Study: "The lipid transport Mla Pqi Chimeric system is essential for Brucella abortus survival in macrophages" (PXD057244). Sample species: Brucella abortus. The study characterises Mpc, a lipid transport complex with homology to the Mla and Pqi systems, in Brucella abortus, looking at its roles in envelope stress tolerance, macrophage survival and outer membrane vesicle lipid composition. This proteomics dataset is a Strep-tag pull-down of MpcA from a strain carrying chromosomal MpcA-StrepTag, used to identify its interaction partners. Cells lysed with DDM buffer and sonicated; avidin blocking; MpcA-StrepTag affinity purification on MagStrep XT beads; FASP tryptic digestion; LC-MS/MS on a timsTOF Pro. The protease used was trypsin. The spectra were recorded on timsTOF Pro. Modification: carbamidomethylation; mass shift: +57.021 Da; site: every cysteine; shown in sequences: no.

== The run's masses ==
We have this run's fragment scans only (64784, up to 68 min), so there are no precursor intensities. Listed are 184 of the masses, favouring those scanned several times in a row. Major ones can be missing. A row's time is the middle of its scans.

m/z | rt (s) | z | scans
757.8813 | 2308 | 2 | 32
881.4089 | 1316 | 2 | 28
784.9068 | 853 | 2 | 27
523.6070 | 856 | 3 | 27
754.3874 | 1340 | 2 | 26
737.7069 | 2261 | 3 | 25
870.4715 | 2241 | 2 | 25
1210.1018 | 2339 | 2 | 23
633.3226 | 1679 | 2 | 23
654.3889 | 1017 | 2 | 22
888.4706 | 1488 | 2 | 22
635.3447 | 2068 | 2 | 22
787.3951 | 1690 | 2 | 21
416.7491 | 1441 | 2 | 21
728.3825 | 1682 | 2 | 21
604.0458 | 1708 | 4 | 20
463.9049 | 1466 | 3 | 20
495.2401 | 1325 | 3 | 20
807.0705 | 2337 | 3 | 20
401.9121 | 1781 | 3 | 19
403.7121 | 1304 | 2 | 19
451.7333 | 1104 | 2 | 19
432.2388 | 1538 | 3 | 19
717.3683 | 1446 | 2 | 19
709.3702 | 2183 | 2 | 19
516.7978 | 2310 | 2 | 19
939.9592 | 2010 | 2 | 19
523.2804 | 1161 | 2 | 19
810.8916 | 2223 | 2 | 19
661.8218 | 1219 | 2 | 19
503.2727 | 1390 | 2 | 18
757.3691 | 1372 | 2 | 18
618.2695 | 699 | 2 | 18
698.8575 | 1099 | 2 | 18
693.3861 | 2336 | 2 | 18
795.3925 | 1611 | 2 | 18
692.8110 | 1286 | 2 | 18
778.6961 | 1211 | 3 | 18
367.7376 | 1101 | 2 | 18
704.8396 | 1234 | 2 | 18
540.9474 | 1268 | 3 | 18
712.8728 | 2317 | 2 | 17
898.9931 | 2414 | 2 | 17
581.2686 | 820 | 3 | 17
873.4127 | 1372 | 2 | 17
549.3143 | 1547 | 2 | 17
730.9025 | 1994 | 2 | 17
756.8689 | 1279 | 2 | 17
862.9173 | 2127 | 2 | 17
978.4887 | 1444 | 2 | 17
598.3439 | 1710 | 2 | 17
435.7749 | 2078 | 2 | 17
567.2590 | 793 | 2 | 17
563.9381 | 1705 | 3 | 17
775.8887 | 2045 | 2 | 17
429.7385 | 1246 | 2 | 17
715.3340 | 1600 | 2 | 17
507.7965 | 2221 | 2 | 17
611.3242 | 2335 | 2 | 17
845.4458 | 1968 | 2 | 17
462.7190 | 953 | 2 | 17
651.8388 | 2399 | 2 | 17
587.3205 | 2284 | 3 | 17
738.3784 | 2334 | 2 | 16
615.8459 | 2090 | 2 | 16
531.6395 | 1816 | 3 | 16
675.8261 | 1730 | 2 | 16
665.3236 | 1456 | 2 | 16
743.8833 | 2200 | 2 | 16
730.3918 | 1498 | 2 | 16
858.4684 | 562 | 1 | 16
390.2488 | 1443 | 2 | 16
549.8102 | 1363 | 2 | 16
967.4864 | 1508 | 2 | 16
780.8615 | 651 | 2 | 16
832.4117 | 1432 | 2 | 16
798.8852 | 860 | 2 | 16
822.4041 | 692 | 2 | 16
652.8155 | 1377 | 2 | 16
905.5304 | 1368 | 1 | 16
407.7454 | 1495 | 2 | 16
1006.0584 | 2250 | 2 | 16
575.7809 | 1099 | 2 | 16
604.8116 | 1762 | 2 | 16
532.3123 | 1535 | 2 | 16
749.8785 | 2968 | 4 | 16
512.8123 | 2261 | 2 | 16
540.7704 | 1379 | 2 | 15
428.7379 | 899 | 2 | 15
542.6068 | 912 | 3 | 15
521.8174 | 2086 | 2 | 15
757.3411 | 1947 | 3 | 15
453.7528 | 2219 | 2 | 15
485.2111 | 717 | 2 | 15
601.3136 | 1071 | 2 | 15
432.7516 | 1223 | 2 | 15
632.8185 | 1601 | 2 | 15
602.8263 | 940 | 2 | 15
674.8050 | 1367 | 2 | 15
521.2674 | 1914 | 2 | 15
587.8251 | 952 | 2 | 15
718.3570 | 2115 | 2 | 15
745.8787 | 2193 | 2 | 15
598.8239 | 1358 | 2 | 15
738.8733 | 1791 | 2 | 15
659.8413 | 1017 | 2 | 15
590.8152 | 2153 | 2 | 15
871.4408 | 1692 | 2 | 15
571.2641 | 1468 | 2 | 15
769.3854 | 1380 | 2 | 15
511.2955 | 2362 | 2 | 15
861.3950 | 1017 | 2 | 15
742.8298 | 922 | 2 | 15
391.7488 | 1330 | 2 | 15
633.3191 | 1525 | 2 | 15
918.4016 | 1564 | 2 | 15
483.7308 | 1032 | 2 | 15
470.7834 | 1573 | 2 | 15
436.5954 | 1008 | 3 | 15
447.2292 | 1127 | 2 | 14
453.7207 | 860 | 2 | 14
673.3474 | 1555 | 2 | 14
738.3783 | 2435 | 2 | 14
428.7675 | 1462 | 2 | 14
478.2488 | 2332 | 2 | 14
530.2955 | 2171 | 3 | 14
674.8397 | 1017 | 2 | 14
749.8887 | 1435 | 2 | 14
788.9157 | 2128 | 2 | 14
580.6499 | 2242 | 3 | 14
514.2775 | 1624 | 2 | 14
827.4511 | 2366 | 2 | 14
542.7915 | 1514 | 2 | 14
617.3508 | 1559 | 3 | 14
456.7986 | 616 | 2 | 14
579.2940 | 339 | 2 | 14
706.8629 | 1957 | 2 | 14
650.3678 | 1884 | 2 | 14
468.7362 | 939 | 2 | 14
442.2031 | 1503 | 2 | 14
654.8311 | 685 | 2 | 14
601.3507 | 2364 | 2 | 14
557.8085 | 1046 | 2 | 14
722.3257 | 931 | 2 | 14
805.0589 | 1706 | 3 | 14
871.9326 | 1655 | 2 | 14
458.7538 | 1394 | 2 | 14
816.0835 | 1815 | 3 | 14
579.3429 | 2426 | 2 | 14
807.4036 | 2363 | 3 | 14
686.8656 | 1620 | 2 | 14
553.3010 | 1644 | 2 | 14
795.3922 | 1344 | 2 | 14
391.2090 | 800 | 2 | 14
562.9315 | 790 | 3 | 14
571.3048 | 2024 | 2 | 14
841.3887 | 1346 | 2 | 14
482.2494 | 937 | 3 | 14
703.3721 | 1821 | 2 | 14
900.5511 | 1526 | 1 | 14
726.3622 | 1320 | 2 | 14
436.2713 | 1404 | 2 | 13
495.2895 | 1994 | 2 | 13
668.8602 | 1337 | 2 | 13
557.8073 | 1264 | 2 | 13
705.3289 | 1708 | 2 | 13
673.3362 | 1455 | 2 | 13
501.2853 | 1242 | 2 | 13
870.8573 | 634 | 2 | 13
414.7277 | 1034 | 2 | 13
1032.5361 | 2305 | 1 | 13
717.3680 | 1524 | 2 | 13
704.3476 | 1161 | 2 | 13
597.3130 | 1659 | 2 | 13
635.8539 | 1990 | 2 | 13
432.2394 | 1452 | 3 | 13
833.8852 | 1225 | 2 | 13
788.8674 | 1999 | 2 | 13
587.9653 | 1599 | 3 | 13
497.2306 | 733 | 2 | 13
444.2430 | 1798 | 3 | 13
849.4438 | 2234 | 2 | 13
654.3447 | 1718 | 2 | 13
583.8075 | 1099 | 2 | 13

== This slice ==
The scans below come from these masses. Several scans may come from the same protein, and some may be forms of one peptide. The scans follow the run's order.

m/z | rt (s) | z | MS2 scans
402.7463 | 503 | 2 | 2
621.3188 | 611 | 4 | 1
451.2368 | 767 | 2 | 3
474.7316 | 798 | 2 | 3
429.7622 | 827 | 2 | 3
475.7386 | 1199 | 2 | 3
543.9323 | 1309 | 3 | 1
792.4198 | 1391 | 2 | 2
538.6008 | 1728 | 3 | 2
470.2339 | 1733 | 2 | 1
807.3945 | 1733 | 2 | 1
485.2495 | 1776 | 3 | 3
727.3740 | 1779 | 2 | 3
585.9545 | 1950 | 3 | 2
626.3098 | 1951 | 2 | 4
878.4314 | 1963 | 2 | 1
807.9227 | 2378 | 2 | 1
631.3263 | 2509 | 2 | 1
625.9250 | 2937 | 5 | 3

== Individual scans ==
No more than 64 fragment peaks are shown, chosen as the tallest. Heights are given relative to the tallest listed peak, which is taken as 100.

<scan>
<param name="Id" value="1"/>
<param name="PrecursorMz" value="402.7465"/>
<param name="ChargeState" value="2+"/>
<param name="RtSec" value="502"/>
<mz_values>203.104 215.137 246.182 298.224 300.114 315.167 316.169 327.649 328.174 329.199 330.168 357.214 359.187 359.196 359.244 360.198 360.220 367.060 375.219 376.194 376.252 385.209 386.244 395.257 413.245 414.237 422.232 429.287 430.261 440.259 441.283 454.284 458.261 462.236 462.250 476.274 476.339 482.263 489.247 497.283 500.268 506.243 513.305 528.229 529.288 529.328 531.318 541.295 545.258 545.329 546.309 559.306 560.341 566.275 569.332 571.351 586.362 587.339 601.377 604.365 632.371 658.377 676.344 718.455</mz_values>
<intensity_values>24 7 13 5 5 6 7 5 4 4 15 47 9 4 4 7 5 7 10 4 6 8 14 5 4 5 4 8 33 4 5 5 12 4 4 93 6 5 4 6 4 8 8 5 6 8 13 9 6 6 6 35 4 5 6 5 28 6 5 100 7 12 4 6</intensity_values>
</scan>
Possible identities:
1) SLKTEVK [confident, 99%]
Ions assigned: 604.365 y5; 476.274 y4; 357.214 y3-H2O; 559.306 b5; 430.261 b4; 586.362 y5-H2O; 246.182 y2; 458.261 y4-H2O; 658.377 b6; 375.219 y3; 541.295 b5-H2O; 587.339 y5-NH3; 413.245 b4-NH3

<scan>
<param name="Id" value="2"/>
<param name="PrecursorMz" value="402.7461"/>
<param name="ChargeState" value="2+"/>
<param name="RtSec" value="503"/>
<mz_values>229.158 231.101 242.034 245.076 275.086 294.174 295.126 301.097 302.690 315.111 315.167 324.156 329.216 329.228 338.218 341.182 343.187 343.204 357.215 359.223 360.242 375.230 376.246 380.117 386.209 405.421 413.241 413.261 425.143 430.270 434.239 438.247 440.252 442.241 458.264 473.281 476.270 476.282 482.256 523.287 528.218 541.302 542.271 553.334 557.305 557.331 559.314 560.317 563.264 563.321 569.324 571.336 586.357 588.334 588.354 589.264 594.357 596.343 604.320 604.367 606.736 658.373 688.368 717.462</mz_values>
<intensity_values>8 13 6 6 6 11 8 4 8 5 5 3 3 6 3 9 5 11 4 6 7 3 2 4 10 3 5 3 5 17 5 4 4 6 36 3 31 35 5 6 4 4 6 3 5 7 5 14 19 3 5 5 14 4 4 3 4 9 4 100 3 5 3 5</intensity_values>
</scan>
The same precursor as scan 1 and at about the same time. Recurring here: scan 1's b4, b5, b6, y4 and y5.
Possible identities:
1) SLKTEVK [confident, 99%]
Ions assigned: 604.367 y5; 458.264 y4-H2O; 476.270 y4; 430.270 b4; 586.357 y5-H2O; 231.101 internal TE; 294.174 y5-NH3++; 229.158 y2-NH3; 302.690 y5++; 359.223 y6++; 559.314 b5; 413.241 b4-NH3; 658.373 b6; 717.462 y6; 357.215 y3-H2O; 541.302 b5-H2O; 329.216 b3; 375.230 y3

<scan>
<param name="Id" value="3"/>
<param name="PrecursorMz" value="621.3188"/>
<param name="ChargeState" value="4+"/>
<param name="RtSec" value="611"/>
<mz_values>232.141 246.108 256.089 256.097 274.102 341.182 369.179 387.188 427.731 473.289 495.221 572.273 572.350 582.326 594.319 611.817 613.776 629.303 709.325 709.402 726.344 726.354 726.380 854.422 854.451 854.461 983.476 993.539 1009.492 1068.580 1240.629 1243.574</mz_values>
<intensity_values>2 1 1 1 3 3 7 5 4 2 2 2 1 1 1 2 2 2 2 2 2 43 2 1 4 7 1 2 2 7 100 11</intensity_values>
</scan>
Possible identities: unknown
Some peaks fit a peptide that may have been co-isolated: GDTIKPGPQDGR/2 at m/z 620.82, with 232.141 y2; 274.102 b3; 387.188 b4; 629.303 y6; 726.354 y7; 854.451 y8; 1009.492 b10; 1068.580 y10

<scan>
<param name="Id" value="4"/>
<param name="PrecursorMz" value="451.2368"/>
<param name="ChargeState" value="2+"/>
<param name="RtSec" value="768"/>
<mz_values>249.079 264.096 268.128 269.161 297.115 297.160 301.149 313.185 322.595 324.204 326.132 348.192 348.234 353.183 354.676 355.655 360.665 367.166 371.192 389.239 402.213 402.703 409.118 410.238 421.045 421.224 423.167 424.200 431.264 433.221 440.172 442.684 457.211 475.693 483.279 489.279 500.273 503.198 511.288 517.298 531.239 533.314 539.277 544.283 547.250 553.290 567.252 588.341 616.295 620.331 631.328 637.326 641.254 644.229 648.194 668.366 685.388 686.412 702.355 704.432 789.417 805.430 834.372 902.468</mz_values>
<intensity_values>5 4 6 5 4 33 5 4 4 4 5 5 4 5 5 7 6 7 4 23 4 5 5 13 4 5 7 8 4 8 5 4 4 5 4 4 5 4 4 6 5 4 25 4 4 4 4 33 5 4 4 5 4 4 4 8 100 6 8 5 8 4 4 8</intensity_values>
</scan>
Possible identities:
1) TDPAQLEK [confident, 98%]
Ions assigned: 685.388 y6; 588.341 y5; 389.239 y3; 410.238 internal PAQL; 668.366 y6-NH3; 367.166 b4-H2O; 517.298 y4; 500.273 y4-NH3; 353.183 internal QLE-H2O; 371.192 internal QLE; 313.185 internal AQL

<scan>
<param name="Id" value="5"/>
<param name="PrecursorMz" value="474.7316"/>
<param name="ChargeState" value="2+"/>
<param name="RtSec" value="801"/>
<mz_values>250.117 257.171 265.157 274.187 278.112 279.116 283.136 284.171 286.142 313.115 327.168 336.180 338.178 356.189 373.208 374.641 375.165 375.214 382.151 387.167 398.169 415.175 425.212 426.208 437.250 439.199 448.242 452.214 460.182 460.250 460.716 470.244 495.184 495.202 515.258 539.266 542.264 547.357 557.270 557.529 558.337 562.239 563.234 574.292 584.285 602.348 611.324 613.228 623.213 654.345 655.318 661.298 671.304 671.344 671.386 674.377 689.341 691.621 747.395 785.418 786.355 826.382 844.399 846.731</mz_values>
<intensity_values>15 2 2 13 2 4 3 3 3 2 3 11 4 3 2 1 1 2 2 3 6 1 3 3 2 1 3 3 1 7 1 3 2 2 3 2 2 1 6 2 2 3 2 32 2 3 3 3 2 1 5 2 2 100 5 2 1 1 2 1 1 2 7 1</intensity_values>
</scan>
Possible identities:
1) NYPNADVR [confident, 98%]
Ions assigned: 671.344 y6; 574.292 y5; 250.117 a2; 274.187 y2; 336.180 y6++; 460.250 y4; 398.169 internal PNAD; 557.270 y5-NH3; 327.168 y6-H2O++; 278.112 b2; 375.165 b3

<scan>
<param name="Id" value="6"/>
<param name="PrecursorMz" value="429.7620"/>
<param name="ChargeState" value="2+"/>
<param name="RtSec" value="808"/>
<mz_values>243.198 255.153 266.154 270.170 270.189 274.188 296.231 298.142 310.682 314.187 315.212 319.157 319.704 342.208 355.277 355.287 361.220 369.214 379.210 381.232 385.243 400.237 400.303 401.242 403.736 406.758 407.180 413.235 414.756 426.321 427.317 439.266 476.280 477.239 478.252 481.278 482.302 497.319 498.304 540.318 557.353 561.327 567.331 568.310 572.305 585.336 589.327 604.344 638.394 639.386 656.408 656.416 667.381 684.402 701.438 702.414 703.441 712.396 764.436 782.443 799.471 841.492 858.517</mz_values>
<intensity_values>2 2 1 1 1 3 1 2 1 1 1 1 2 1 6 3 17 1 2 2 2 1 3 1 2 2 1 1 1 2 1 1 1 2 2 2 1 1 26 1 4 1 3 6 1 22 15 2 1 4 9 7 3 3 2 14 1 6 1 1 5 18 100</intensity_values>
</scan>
Possible identities:
1) RIIDSVR [confident, 98%]
Ions assigned: 858.517 p; 498.304 b4; 585.336 b5; 361.220 y3; 589.327 y5; 702.414 y6; 656.408 a6; 568.310 b5-NH3; 355.277 a3; 667.381 b6-NH3; 684.402 b6; 274.188 y2; 567.331 b5-H2O; 481.278 b4-NH3; 572.305 y5-NH3; 270.189 b2

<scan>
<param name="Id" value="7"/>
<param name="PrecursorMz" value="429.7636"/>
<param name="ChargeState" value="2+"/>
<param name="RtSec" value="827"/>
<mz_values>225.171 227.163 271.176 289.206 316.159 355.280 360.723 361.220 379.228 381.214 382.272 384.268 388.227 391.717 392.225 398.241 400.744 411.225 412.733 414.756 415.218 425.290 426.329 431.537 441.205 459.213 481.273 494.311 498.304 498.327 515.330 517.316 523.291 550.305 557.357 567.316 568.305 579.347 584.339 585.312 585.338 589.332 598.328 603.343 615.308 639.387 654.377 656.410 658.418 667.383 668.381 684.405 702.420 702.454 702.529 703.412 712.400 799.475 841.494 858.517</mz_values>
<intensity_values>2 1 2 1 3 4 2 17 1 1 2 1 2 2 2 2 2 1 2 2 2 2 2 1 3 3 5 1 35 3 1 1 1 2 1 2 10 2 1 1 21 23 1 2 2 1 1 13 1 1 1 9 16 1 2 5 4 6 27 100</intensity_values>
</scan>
Same precursor as scan 6 and at about the same time. The peaks in common include scan 6's b4, b5, b6, y3, y5 and y6.
Possible identities:
1) RIIDSVR [confident, 98%]
Ions assigned: 858.517 p; 498.304 b4; 589.332 y5; 585.338 b5; 361.220 y3; 702.420 y6; 656.410 a6; 568.305 b5-NH3; 684.405 b6; 481.273 b4-NH3; 355.280 a3; 415.218 internal IDSV; 667.383 b6-NH3

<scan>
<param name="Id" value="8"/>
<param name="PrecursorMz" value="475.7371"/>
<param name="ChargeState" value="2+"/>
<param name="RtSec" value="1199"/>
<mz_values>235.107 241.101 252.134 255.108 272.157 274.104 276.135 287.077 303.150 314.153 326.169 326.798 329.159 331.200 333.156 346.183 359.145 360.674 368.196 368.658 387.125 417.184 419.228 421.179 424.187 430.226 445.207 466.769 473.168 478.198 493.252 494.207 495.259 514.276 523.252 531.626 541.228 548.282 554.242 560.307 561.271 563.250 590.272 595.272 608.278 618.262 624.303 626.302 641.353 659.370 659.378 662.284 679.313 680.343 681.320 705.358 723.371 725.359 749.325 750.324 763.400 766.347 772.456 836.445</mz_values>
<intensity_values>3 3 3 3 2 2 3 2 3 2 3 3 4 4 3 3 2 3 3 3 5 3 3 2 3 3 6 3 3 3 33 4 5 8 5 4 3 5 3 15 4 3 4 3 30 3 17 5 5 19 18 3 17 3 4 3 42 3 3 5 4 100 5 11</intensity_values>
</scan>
Possible identities:
1) AISADFGNR [confident, 99%]
Ions assigned: 766.347 y7; 493.252 y4; 608.278 y5; 679.313 y6; 590.272 y5-H2O; 329.159 y3-NH3; 749.325 y7-NH3; 346.183 y3; 662.284 y6-NH3; 274.104 internal SAD; 272.157 b3

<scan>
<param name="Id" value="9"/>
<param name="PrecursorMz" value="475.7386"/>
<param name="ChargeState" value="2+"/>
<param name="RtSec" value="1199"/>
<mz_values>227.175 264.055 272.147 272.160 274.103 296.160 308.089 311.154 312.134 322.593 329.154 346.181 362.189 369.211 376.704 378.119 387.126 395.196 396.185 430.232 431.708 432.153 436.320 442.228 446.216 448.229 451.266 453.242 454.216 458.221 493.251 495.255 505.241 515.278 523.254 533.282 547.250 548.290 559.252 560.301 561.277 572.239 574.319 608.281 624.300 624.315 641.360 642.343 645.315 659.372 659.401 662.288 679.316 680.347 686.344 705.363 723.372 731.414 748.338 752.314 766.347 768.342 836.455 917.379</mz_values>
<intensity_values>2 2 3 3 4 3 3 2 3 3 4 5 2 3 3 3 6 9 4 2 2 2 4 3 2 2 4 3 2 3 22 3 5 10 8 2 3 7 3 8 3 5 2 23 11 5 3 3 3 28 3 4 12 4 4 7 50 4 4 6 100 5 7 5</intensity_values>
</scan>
The same precursor as scan 8 and at about the same time. The peaks in common include scan 8's b3, y3, y4, y5, y6 and y7.
Possible identities:
1) AISADFGNR [confident, 99%]
Ions assigned: 766.347 y7; 608.281 y5; 493.251 y4; 679.316 y6; 346.181 y3; 662.288 y6-NH3; 748.338 y7-H2O; 329.154 y3-NH3; 274.103 internal SAD; 458.221 b5; 272.160 b3; 431.708 y8-NH3++; 430.232 a5

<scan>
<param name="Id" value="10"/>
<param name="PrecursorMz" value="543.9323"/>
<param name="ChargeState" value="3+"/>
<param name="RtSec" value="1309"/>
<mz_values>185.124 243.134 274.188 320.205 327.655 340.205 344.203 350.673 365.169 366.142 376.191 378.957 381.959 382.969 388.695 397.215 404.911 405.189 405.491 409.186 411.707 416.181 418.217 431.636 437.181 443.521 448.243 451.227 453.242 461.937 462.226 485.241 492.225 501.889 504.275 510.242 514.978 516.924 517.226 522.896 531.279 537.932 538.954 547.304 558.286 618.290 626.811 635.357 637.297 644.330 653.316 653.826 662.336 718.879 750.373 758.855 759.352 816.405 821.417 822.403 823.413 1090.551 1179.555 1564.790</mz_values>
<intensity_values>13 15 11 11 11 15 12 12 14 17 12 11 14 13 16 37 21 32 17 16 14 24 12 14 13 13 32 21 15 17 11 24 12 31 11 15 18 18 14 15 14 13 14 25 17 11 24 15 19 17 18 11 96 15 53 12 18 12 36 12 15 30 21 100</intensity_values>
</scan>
Possible identities:
1) LEAHALDAM[Oxidation]DVEATK [confident, 99%]
Ions assigned: 662.336 y6; 750.373 b7; 821.417 b8; 448.243 y4; 405.189 y7++; 547.304 y5; 451.227 b4; 1179.555 y11; 759.352 y14++ isotope; 644.330 y6-H2O; 409.186 internal EAHA; 243.134 b2; 635.357 b6; 537.932 p-H2O+++; 816.405 y8-CH4SO; 758.855 y14++

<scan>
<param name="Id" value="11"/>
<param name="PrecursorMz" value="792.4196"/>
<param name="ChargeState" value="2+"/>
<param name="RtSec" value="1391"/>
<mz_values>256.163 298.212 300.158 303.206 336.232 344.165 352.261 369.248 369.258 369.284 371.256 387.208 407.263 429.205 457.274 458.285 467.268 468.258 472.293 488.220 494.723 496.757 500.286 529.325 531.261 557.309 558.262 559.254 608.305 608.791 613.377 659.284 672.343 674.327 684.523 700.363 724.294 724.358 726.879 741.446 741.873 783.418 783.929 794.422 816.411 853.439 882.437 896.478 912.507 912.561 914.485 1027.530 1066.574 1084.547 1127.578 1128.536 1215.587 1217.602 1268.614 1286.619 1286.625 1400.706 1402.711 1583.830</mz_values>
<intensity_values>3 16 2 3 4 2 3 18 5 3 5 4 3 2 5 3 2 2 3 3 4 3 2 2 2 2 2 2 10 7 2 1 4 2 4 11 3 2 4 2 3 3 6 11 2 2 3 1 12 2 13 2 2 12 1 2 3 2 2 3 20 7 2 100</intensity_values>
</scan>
Possible identities:
1) IALAMGDGNQRPGGVK [confident, 99%]
Ions assigned: 1583.830 p; 1286.625 y13; 369.248 b4; 298.212 b3; 912.507 y9; 1084.547 y11; 700.363 y14++; 608.305 y12++; 457.274 y5; 672.343 b7; 387.208 internal ALAM; 726.879 y15-H2O++; 303.206 y3; 472.293 a5; 256.163 internal ALA; 1215.587 y12; 783.418 p-H2O++; 500.286 b5; 613.377 y6; 741.446 y7; 1027.530 y10; 557.309 b6; 1268.614 y13-H2O; 1127.578 b11

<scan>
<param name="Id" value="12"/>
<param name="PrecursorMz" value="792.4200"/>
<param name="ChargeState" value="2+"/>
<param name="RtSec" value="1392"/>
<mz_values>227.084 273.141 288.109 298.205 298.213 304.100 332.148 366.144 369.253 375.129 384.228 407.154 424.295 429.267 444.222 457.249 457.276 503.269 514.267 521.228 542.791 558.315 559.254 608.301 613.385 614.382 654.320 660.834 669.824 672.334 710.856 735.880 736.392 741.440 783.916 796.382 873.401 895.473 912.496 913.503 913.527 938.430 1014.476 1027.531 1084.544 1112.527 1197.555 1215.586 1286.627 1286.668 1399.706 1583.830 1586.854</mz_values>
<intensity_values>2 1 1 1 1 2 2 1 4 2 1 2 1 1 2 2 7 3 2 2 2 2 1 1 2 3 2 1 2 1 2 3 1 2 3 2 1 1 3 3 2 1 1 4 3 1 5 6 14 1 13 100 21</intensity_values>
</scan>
Same precursor as scan 11 and at about the same time. Recurring here: that scan's y6, y7, y9, y10, y11, y12, y12++ and y13.
Possible identities:
1) IALAMGDGNQRPGGVK [confident, 99%]
Ions assigned: 1583.830 p; 1286.627 y13; 1399.706 y14; 457.276 y5; 1215.586 y12; 369.253 b4; 1027.531 y10; 735.880 y15++; 783.916 p-NH3++; 1084.544 y11; 912.496 y9; 514.267 y10++; 741.440 y7; 669.824 b14++; 613.385 y6; 710.856 b15-NH3++; 654.320 b7-H2O; 608.301 y12++; 660.834 b14-H2O++; 672.334 b7; 298.213 b3; 895.473 y9-NH3

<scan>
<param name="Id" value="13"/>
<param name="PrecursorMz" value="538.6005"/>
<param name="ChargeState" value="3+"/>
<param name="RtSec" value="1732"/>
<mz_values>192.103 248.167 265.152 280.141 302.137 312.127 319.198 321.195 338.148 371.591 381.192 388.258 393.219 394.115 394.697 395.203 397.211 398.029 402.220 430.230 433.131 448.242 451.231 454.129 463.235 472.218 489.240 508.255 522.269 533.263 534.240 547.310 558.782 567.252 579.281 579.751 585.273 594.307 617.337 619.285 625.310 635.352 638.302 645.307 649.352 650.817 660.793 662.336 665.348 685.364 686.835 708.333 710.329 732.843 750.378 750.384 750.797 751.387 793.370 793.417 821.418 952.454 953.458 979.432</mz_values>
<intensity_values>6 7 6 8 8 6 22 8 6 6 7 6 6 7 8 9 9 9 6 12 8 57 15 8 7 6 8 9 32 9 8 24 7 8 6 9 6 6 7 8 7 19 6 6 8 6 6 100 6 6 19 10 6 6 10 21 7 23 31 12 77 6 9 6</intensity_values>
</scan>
Against scan 10, the neutral mass is about 16.00 Da lighter. The peaks in common include scan 10's b4, b6, b7, b8, y4, y5 and y6.
Possible identities:
1) LEAHALDAMDVEATK [confident, 99%]
Ions assigned: 662.336 y6; 821.418 b8; 448.242 y4; 522.269 b5; 793.370 y7; 547.310 y5; 319.198 y3; 635.352 b6; 451.231 b4; 793.417 a8; 430.230 y4-H2O; 750.378 b7; 302.137 internal EAT; 534.240 b10++; 280.141 internal AHA; 617.337 b6-H2O; 265.152 y5-H2O++; 338.148 internal EAH; 645.307 y6-NH3; 650.817 y12++; 952.454 b9; 979.432 y9

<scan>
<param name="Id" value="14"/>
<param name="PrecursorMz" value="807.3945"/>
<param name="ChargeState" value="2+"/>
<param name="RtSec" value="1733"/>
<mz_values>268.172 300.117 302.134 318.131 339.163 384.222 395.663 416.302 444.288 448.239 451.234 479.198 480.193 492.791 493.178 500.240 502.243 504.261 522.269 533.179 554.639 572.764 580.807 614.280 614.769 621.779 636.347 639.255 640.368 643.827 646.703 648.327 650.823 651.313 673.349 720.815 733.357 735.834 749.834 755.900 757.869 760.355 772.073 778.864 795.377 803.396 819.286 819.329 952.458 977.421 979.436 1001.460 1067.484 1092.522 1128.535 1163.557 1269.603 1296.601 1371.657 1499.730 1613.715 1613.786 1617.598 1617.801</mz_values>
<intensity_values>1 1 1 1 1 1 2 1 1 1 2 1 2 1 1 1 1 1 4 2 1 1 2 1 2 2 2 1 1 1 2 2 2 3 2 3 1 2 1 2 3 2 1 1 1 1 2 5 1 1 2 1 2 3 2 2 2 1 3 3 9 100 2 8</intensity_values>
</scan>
Same neutral mass as scan 13, at another charge and at about the same time. Recurring here: scan 13's b4, b5, b9, y4, y9 and y12++.
Possible identities:
1) LEAHALDAMDVEATK [fairly confident, 90%]
Ions assigned: 1613.786 p; 522.269 b5; 1092.522 y10; 1371.657 y13; 650.823 y12++; 1067.484 b10; 1163.557 y11; 979.436 y9; 451.234 b4; 803.396 b8-H2O; 952.458 b9; 448.239 y4; 504.261 b5-H2O

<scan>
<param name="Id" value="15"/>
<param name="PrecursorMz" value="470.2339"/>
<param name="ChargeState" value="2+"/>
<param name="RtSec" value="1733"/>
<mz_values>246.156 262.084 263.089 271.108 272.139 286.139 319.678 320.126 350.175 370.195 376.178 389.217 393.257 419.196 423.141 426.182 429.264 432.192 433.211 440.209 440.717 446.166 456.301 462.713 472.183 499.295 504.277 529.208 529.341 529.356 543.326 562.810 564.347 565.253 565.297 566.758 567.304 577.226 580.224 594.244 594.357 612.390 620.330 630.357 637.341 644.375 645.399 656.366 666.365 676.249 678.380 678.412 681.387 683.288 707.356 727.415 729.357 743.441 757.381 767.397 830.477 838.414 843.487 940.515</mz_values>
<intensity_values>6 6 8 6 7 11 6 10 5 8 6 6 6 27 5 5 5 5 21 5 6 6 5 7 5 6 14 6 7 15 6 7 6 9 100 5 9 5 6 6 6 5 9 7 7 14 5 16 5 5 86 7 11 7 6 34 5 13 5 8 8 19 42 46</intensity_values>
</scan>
Possible identities:
1) TCIGDFVK [confident, 99%]
Ions assigned: 565.297 y5; 678.380 y6; 419.196 internal GDFV; 433.211 internal IGDF; 838.414 y7; 286.139 internal IGD; 320.126 internal GDF; 262.084 b2; 529.208 b5-H2O; 432.192 b4

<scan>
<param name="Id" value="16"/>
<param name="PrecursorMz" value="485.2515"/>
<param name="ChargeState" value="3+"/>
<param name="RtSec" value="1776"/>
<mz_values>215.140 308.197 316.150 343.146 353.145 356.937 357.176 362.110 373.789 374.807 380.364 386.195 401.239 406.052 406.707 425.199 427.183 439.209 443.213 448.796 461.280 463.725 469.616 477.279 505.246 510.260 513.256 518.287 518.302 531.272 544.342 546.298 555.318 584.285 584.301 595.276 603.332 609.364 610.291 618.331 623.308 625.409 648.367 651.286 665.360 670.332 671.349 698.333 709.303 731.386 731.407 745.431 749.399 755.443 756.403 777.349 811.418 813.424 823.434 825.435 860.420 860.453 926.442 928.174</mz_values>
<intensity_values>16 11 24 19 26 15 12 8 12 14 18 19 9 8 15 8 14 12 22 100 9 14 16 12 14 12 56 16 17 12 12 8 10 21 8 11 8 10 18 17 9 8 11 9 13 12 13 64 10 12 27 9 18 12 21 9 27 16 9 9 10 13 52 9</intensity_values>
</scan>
Possible identities:
1) SIDIVDINAGSHGR [fairly confident, 90%]
Ions assigned: 698.333 y7; 513.256 y5; 926.442 y9; 811.418 y8; 316.150 b3; 443.213 internal DIVD; 584.285 y6; 463.725 y9++; 439.209 y4-NH3

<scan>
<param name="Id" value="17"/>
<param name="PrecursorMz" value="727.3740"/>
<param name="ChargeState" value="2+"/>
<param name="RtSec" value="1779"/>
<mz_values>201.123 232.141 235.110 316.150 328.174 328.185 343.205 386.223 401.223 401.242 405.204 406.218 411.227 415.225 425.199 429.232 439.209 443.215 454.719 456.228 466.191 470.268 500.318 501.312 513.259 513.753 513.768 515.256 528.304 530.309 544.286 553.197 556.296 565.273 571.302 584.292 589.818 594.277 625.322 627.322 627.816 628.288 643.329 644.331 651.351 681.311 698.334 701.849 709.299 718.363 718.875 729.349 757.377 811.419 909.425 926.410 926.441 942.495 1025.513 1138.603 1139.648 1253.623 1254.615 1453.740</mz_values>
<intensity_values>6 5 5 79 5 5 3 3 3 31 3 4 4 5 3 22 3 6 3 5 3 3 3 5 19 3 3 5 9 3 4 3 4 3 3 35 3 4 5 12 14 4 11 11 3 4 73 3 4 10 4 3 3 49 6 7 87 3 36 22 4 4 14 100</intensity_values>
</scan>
Same neutral mass as scan 16, in a different charge state and at about the same time. The peaks in common include that scan's b3, y5, y6, y7, y8 and y9.
Possible identities:
1) SIDIVDINAGSHGR [confident, 99%]
Ions assigned: 1453.740 p; 926.441 y9; 316.150 b3; 698.334 y7; 811.419 y8; 1025.513 y10; 584.292 y6; 401.242 a4; 1138.603 y11; 429.232 b4; 513.259 y5; 627.322 y12++; 643.329 b6; 718.363 p-H2O++; 528.304 b5; 201.123 b2; 443.215 internal DIVD; 909.425 y9-NH3; 625.322 b6-H2O; 456.228 y4; 232.141 y2; 328.185 internal DIV; 681.311 y7-NH3; 1253.623 y12; 406.218 y8++; 411.227 b4-H2O; 454.719 y9-H2O++; 439.209 y4-NH3

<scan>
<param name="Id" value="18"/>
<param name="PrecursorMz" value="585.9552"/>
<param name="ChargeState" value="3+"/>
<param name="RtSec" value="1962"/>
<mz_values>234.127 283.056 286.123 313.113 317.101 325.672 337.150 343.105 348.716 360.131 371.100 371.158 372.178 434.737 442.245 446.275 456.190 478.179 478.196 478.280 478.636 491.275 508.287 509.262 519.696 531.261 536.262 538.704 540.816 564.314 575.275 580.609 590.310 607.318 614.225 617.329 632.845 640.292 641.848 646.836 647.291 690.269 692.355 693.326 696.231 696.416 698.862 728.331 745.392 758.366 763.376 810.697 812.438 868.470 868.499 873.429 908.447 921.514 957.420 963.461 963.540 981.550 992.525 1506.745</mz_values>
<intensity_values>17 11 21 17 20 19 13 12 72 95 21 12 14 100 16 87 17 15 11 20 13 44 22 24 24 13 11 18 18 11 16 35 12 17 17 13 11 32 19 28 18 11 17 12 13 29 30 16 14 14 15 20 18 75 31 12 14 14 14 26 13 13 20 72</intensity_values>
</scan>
Possible identities:
1) CAQNSDVLGDIHIASR [fairly confident, 90%]
Ions assigned: 434.737 y8++; 360.131 b3; 446.275 y4; 868.470 y8; 348.716 y6++; 1506.745 y14-H2O; 491.275 y9++; 698.862 y13++; 696.416 y6; 641.848 y12++; 647.291 b12-NH3++; 540.816 y10++; 963.540 y9-H2O; 981.550 y9; 343.105 b3-NH3; 632.845 y12-H2O++

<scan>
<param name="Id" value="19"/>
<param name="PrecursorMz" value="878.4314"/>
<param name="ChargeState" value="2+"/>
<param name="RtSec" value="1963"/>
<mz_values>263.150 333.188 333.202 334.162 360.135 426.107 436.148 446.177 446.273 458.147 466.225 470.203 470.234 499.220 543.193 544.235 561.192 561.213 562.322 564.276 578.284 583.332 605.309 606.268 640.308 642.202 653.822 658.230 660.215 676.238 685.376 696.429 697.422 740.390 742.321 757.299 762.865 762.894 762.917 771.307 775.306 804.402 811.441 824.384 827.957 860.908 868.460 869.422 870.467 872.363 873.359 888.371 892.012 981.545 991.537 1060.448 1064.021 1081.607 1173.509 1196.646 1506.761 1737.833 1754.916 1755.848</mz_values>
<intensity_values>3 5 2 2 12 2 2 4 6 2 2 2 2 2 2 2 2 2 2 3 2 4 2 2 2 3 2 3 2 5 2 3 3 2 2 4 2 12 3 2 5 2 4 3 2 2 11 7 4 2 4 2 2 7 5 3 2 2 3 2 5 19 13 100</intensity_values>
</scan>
The same neutral mass as scan 18, at another charge and at about the same time. The peaks in common include scan 18's b3, y4, y6, y8 and y9.
Possible identities:
1) CAQNSDVLGDIHIASR [confident, 99%]
Ions assigned: 1755.848 p; 360.135 b3; 762.894 y14++; 868.460 y8; 869.422 p-H2O++; 981.545 y9; 446.273 y4; 1506.761 y14-H2O; 333.188 y3; 775.306 b7; 676.238 b6; 583.332 y5; 757.299 b7-H2O; 811.441 y7; 658.230 b6-H2O; 696.429 y6; 1060.448 b10; 1173.509 b11; 561.213 b5; 888.371 b8; 543.193 b5-H2O

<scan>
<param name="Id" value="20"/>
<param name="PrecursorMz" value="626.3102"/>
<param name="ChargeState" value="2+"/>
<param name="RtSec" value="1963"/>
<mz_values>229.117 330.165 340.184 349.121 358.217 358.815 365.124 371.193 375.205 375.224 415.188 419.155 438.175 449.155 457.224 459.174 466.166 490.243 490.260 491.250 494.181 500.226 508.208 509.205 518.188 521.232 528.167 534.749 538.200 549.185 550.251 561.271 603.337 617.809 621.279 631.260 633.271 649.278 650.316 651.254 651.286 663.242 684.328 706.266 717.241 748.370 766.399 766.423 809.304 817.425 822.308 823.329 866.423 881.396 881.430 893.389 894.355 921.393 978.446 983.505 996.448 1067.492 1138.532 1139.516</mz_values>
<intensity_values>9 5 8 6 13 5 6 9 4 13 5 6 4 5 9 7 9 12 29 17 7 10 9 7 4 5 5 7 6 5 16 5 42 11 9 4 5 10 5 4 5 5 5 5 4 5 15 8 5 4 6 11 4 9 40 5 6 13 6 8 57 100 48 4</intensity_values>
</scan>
Possible identities:
1) LAADDYLDEVK [confident, 99%]
Ions assigned: 1067.492 y9; 996.448 y8; 1138.532 y10; 603.337 y5; 881.430 y7; 766.399 y6; 375.224 y3; 490.243 y4; 649.278 b6; 371.193 b4; 229.117 internal LD; 978.446 y8-H2O; 631.260 b6-H2O

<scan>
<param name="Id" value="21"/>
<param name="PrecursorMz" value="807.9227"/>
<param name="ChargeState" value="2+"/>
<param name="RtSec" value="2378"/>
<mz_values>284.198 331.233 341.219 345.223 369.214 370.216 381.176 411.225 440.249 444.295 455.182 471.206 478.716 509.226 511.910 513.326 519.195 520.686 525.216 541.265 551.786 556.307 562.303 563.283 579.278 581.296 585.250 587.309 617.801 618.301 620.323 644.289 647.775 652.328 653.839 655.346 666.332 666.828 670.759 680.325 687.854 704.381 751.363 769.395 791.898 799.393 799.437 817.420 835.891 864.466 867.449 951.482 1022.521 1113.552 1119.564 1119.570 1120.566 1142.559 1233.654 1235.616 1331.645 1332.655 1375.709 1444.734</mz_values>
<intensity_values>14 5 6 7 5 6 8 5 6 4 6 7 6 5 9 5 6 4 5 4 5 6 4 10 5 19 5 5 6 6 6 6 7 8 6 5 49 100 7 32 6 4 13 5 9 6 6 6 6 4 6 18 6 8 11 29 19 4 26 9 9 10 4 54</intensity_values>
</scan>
Possible identities:
1) AVLPDPASLAPDYTGK [confident, 99%]
Ions assigned: 1444.734 y14; 666.332 y13++; 680.325 y6; 1119.570 y11; 1120.566 y11 isotope; 581.296 internal PDPASL; 951.482 y9; 284.198 b3; 751.363 y7; 1332.655 y13 isotope; 1331.645 y13; 381.176 internal PDPA; 618.301 y12++ isotope; 440.249 internal PASLA; 617.801 y12++; 1022.521 y10; 369.214 internal PASL

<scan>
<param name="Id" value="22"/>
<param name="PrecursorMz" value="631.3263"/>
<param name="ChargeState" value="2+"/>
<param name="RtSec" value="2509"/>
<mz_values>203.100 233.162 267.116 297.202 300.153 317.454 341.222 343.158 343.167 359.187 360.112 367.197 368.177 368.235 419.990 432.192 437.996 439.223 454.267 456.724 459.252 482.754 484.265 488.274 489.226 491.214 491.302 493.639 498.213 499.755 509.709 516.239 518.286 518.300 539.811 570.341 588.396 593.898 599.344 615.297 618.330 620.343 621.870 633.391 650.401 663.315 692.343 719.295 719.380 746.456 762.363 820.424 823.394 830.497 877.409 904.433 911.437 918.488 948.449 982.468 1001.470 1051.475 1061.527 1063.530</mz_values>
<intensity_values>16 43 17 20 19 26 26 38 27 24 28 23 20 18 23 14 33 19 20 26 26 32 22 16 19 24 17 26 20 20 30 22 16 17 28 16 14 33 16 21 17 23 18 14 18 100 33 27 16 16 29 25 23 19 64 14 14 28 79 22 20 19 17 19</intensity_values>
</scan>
Possible identities:
1) SLLADVFPEDR [confident, 99%]
Ions assigned: 663.315 y5; 948.449 y8; 877.409 y7; 516.239 y4; 1061.527 y9; 599.344 b6

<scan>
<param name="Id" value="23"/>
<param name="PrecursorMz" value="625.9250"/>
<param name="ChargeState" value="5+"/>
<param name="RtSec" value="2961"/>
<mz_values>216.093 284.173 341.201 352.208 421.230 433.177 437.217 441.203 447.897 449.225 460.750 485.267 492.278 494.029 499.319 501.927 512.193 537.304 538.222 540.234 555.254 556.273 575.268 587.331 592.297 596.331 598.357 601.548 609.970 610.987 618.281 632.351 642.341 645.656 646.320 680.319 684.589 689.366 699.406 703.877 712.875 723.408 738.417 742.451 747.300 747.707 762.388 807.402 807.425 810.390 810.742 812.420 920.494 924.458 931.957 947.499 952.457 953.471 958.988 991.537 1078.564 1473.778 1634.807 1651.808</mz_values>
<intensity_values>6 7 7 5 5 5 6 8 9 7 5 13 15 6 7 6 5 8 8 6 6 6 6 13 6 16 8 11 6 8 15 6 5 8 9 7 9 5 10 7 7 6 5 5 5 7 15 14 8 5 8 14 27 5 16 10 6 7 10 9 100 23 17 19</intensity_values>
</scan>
Possible identities: not identified

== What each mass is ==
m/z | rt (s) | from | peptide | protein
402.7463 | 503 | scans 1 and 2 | SLKTEVK | Saccharopine dehydrogenase family protein (Q57F24)
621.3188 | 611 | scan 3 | unassigned | -
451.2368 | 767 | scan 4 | TDPAQLEK | pth
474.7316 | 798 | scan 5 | NYPNADVR | Saccharopine dehydrogenase family protein (Q57F24)
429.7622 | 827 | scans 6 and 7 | RIIDSVR | Saccharopine dehydrogenase family protein (Q57F24)
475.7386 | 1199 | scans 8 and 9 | AISADFGNR | Aldehyde dehydrogenase (Q576Q7)
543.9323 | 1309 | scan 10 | LEAHALDAM[Oxidation]DVEATK | Saccharopine dehydrogenase family protein (Q57F24)
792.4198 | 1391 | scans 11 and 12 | IALAMGDGNQRPGGVK | pth
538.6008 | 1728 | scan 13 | LEAHALDAMDVEATK | Saccharopine dehydrogenase family protein (Q57F24)
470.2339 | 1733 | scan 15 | TCIGDFVK | Saccharopine dehydrogenase family protein (Q57F24)
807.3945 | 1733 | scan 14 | LEAHALDAMDVEATK | Saccharopine dehydrogenase family protein (Q57F24)
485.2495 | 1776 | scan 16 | SIDIVDINAGSHGR | Saccharopine dehydrogenase family protein (Q57F24)
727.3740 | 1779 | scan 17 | SIDIVDINAGSHGR | Saccharopine dehydrogenase family protein (Q57F24)
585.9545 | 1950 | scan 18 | CAQNSDVLGDIHIASR | Saccharopine dehydrogenase family protein (Q57F24)
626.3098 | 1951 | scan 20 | LAADDYLDEVK | Saccharopine dehydrogenase family protein (Q57F24)
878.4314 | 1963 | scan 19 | CAQNSDVLGDIHIASR | Saccharopine dehydrogenase family protein (Q57F24)
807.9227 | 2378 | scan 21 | AVLPDPASLAPDYTGK | Saccharopine dehydrogenase family protein (Q57F24)
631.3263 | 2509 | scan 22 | SLLADVFPEDR | Aldehyde dehydrogenase (Q576Q7)
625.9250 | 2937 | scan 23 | unassigned | -

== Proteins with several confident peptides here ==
- Scans 1, 2, 5, 6, 7, 10, 13, 14, 15, 16, 17, 18, 19, 20 and 21: 9 peptides of Saccharopine dehydrogenase family protein (BruAb1_0361, Q57F24). These scans cover residues 21-36, 43-49, 53-74, 162-186, 249-256 and 299-322 of its 413 residues.
- Scans 4, 11 and 12: 2 peptides of Peptidyl-tRNA hydrolase (pth, Q9AEQ5). These scans cover residues 188-211 of its 250 residues.
- Scans 8, 9 and 22: 2 peptides of Aldehyde dehydrogenase (BruAb2_0998, Q576Q7). These scans cover residues 51-59 and 157-167 of its 466 residues.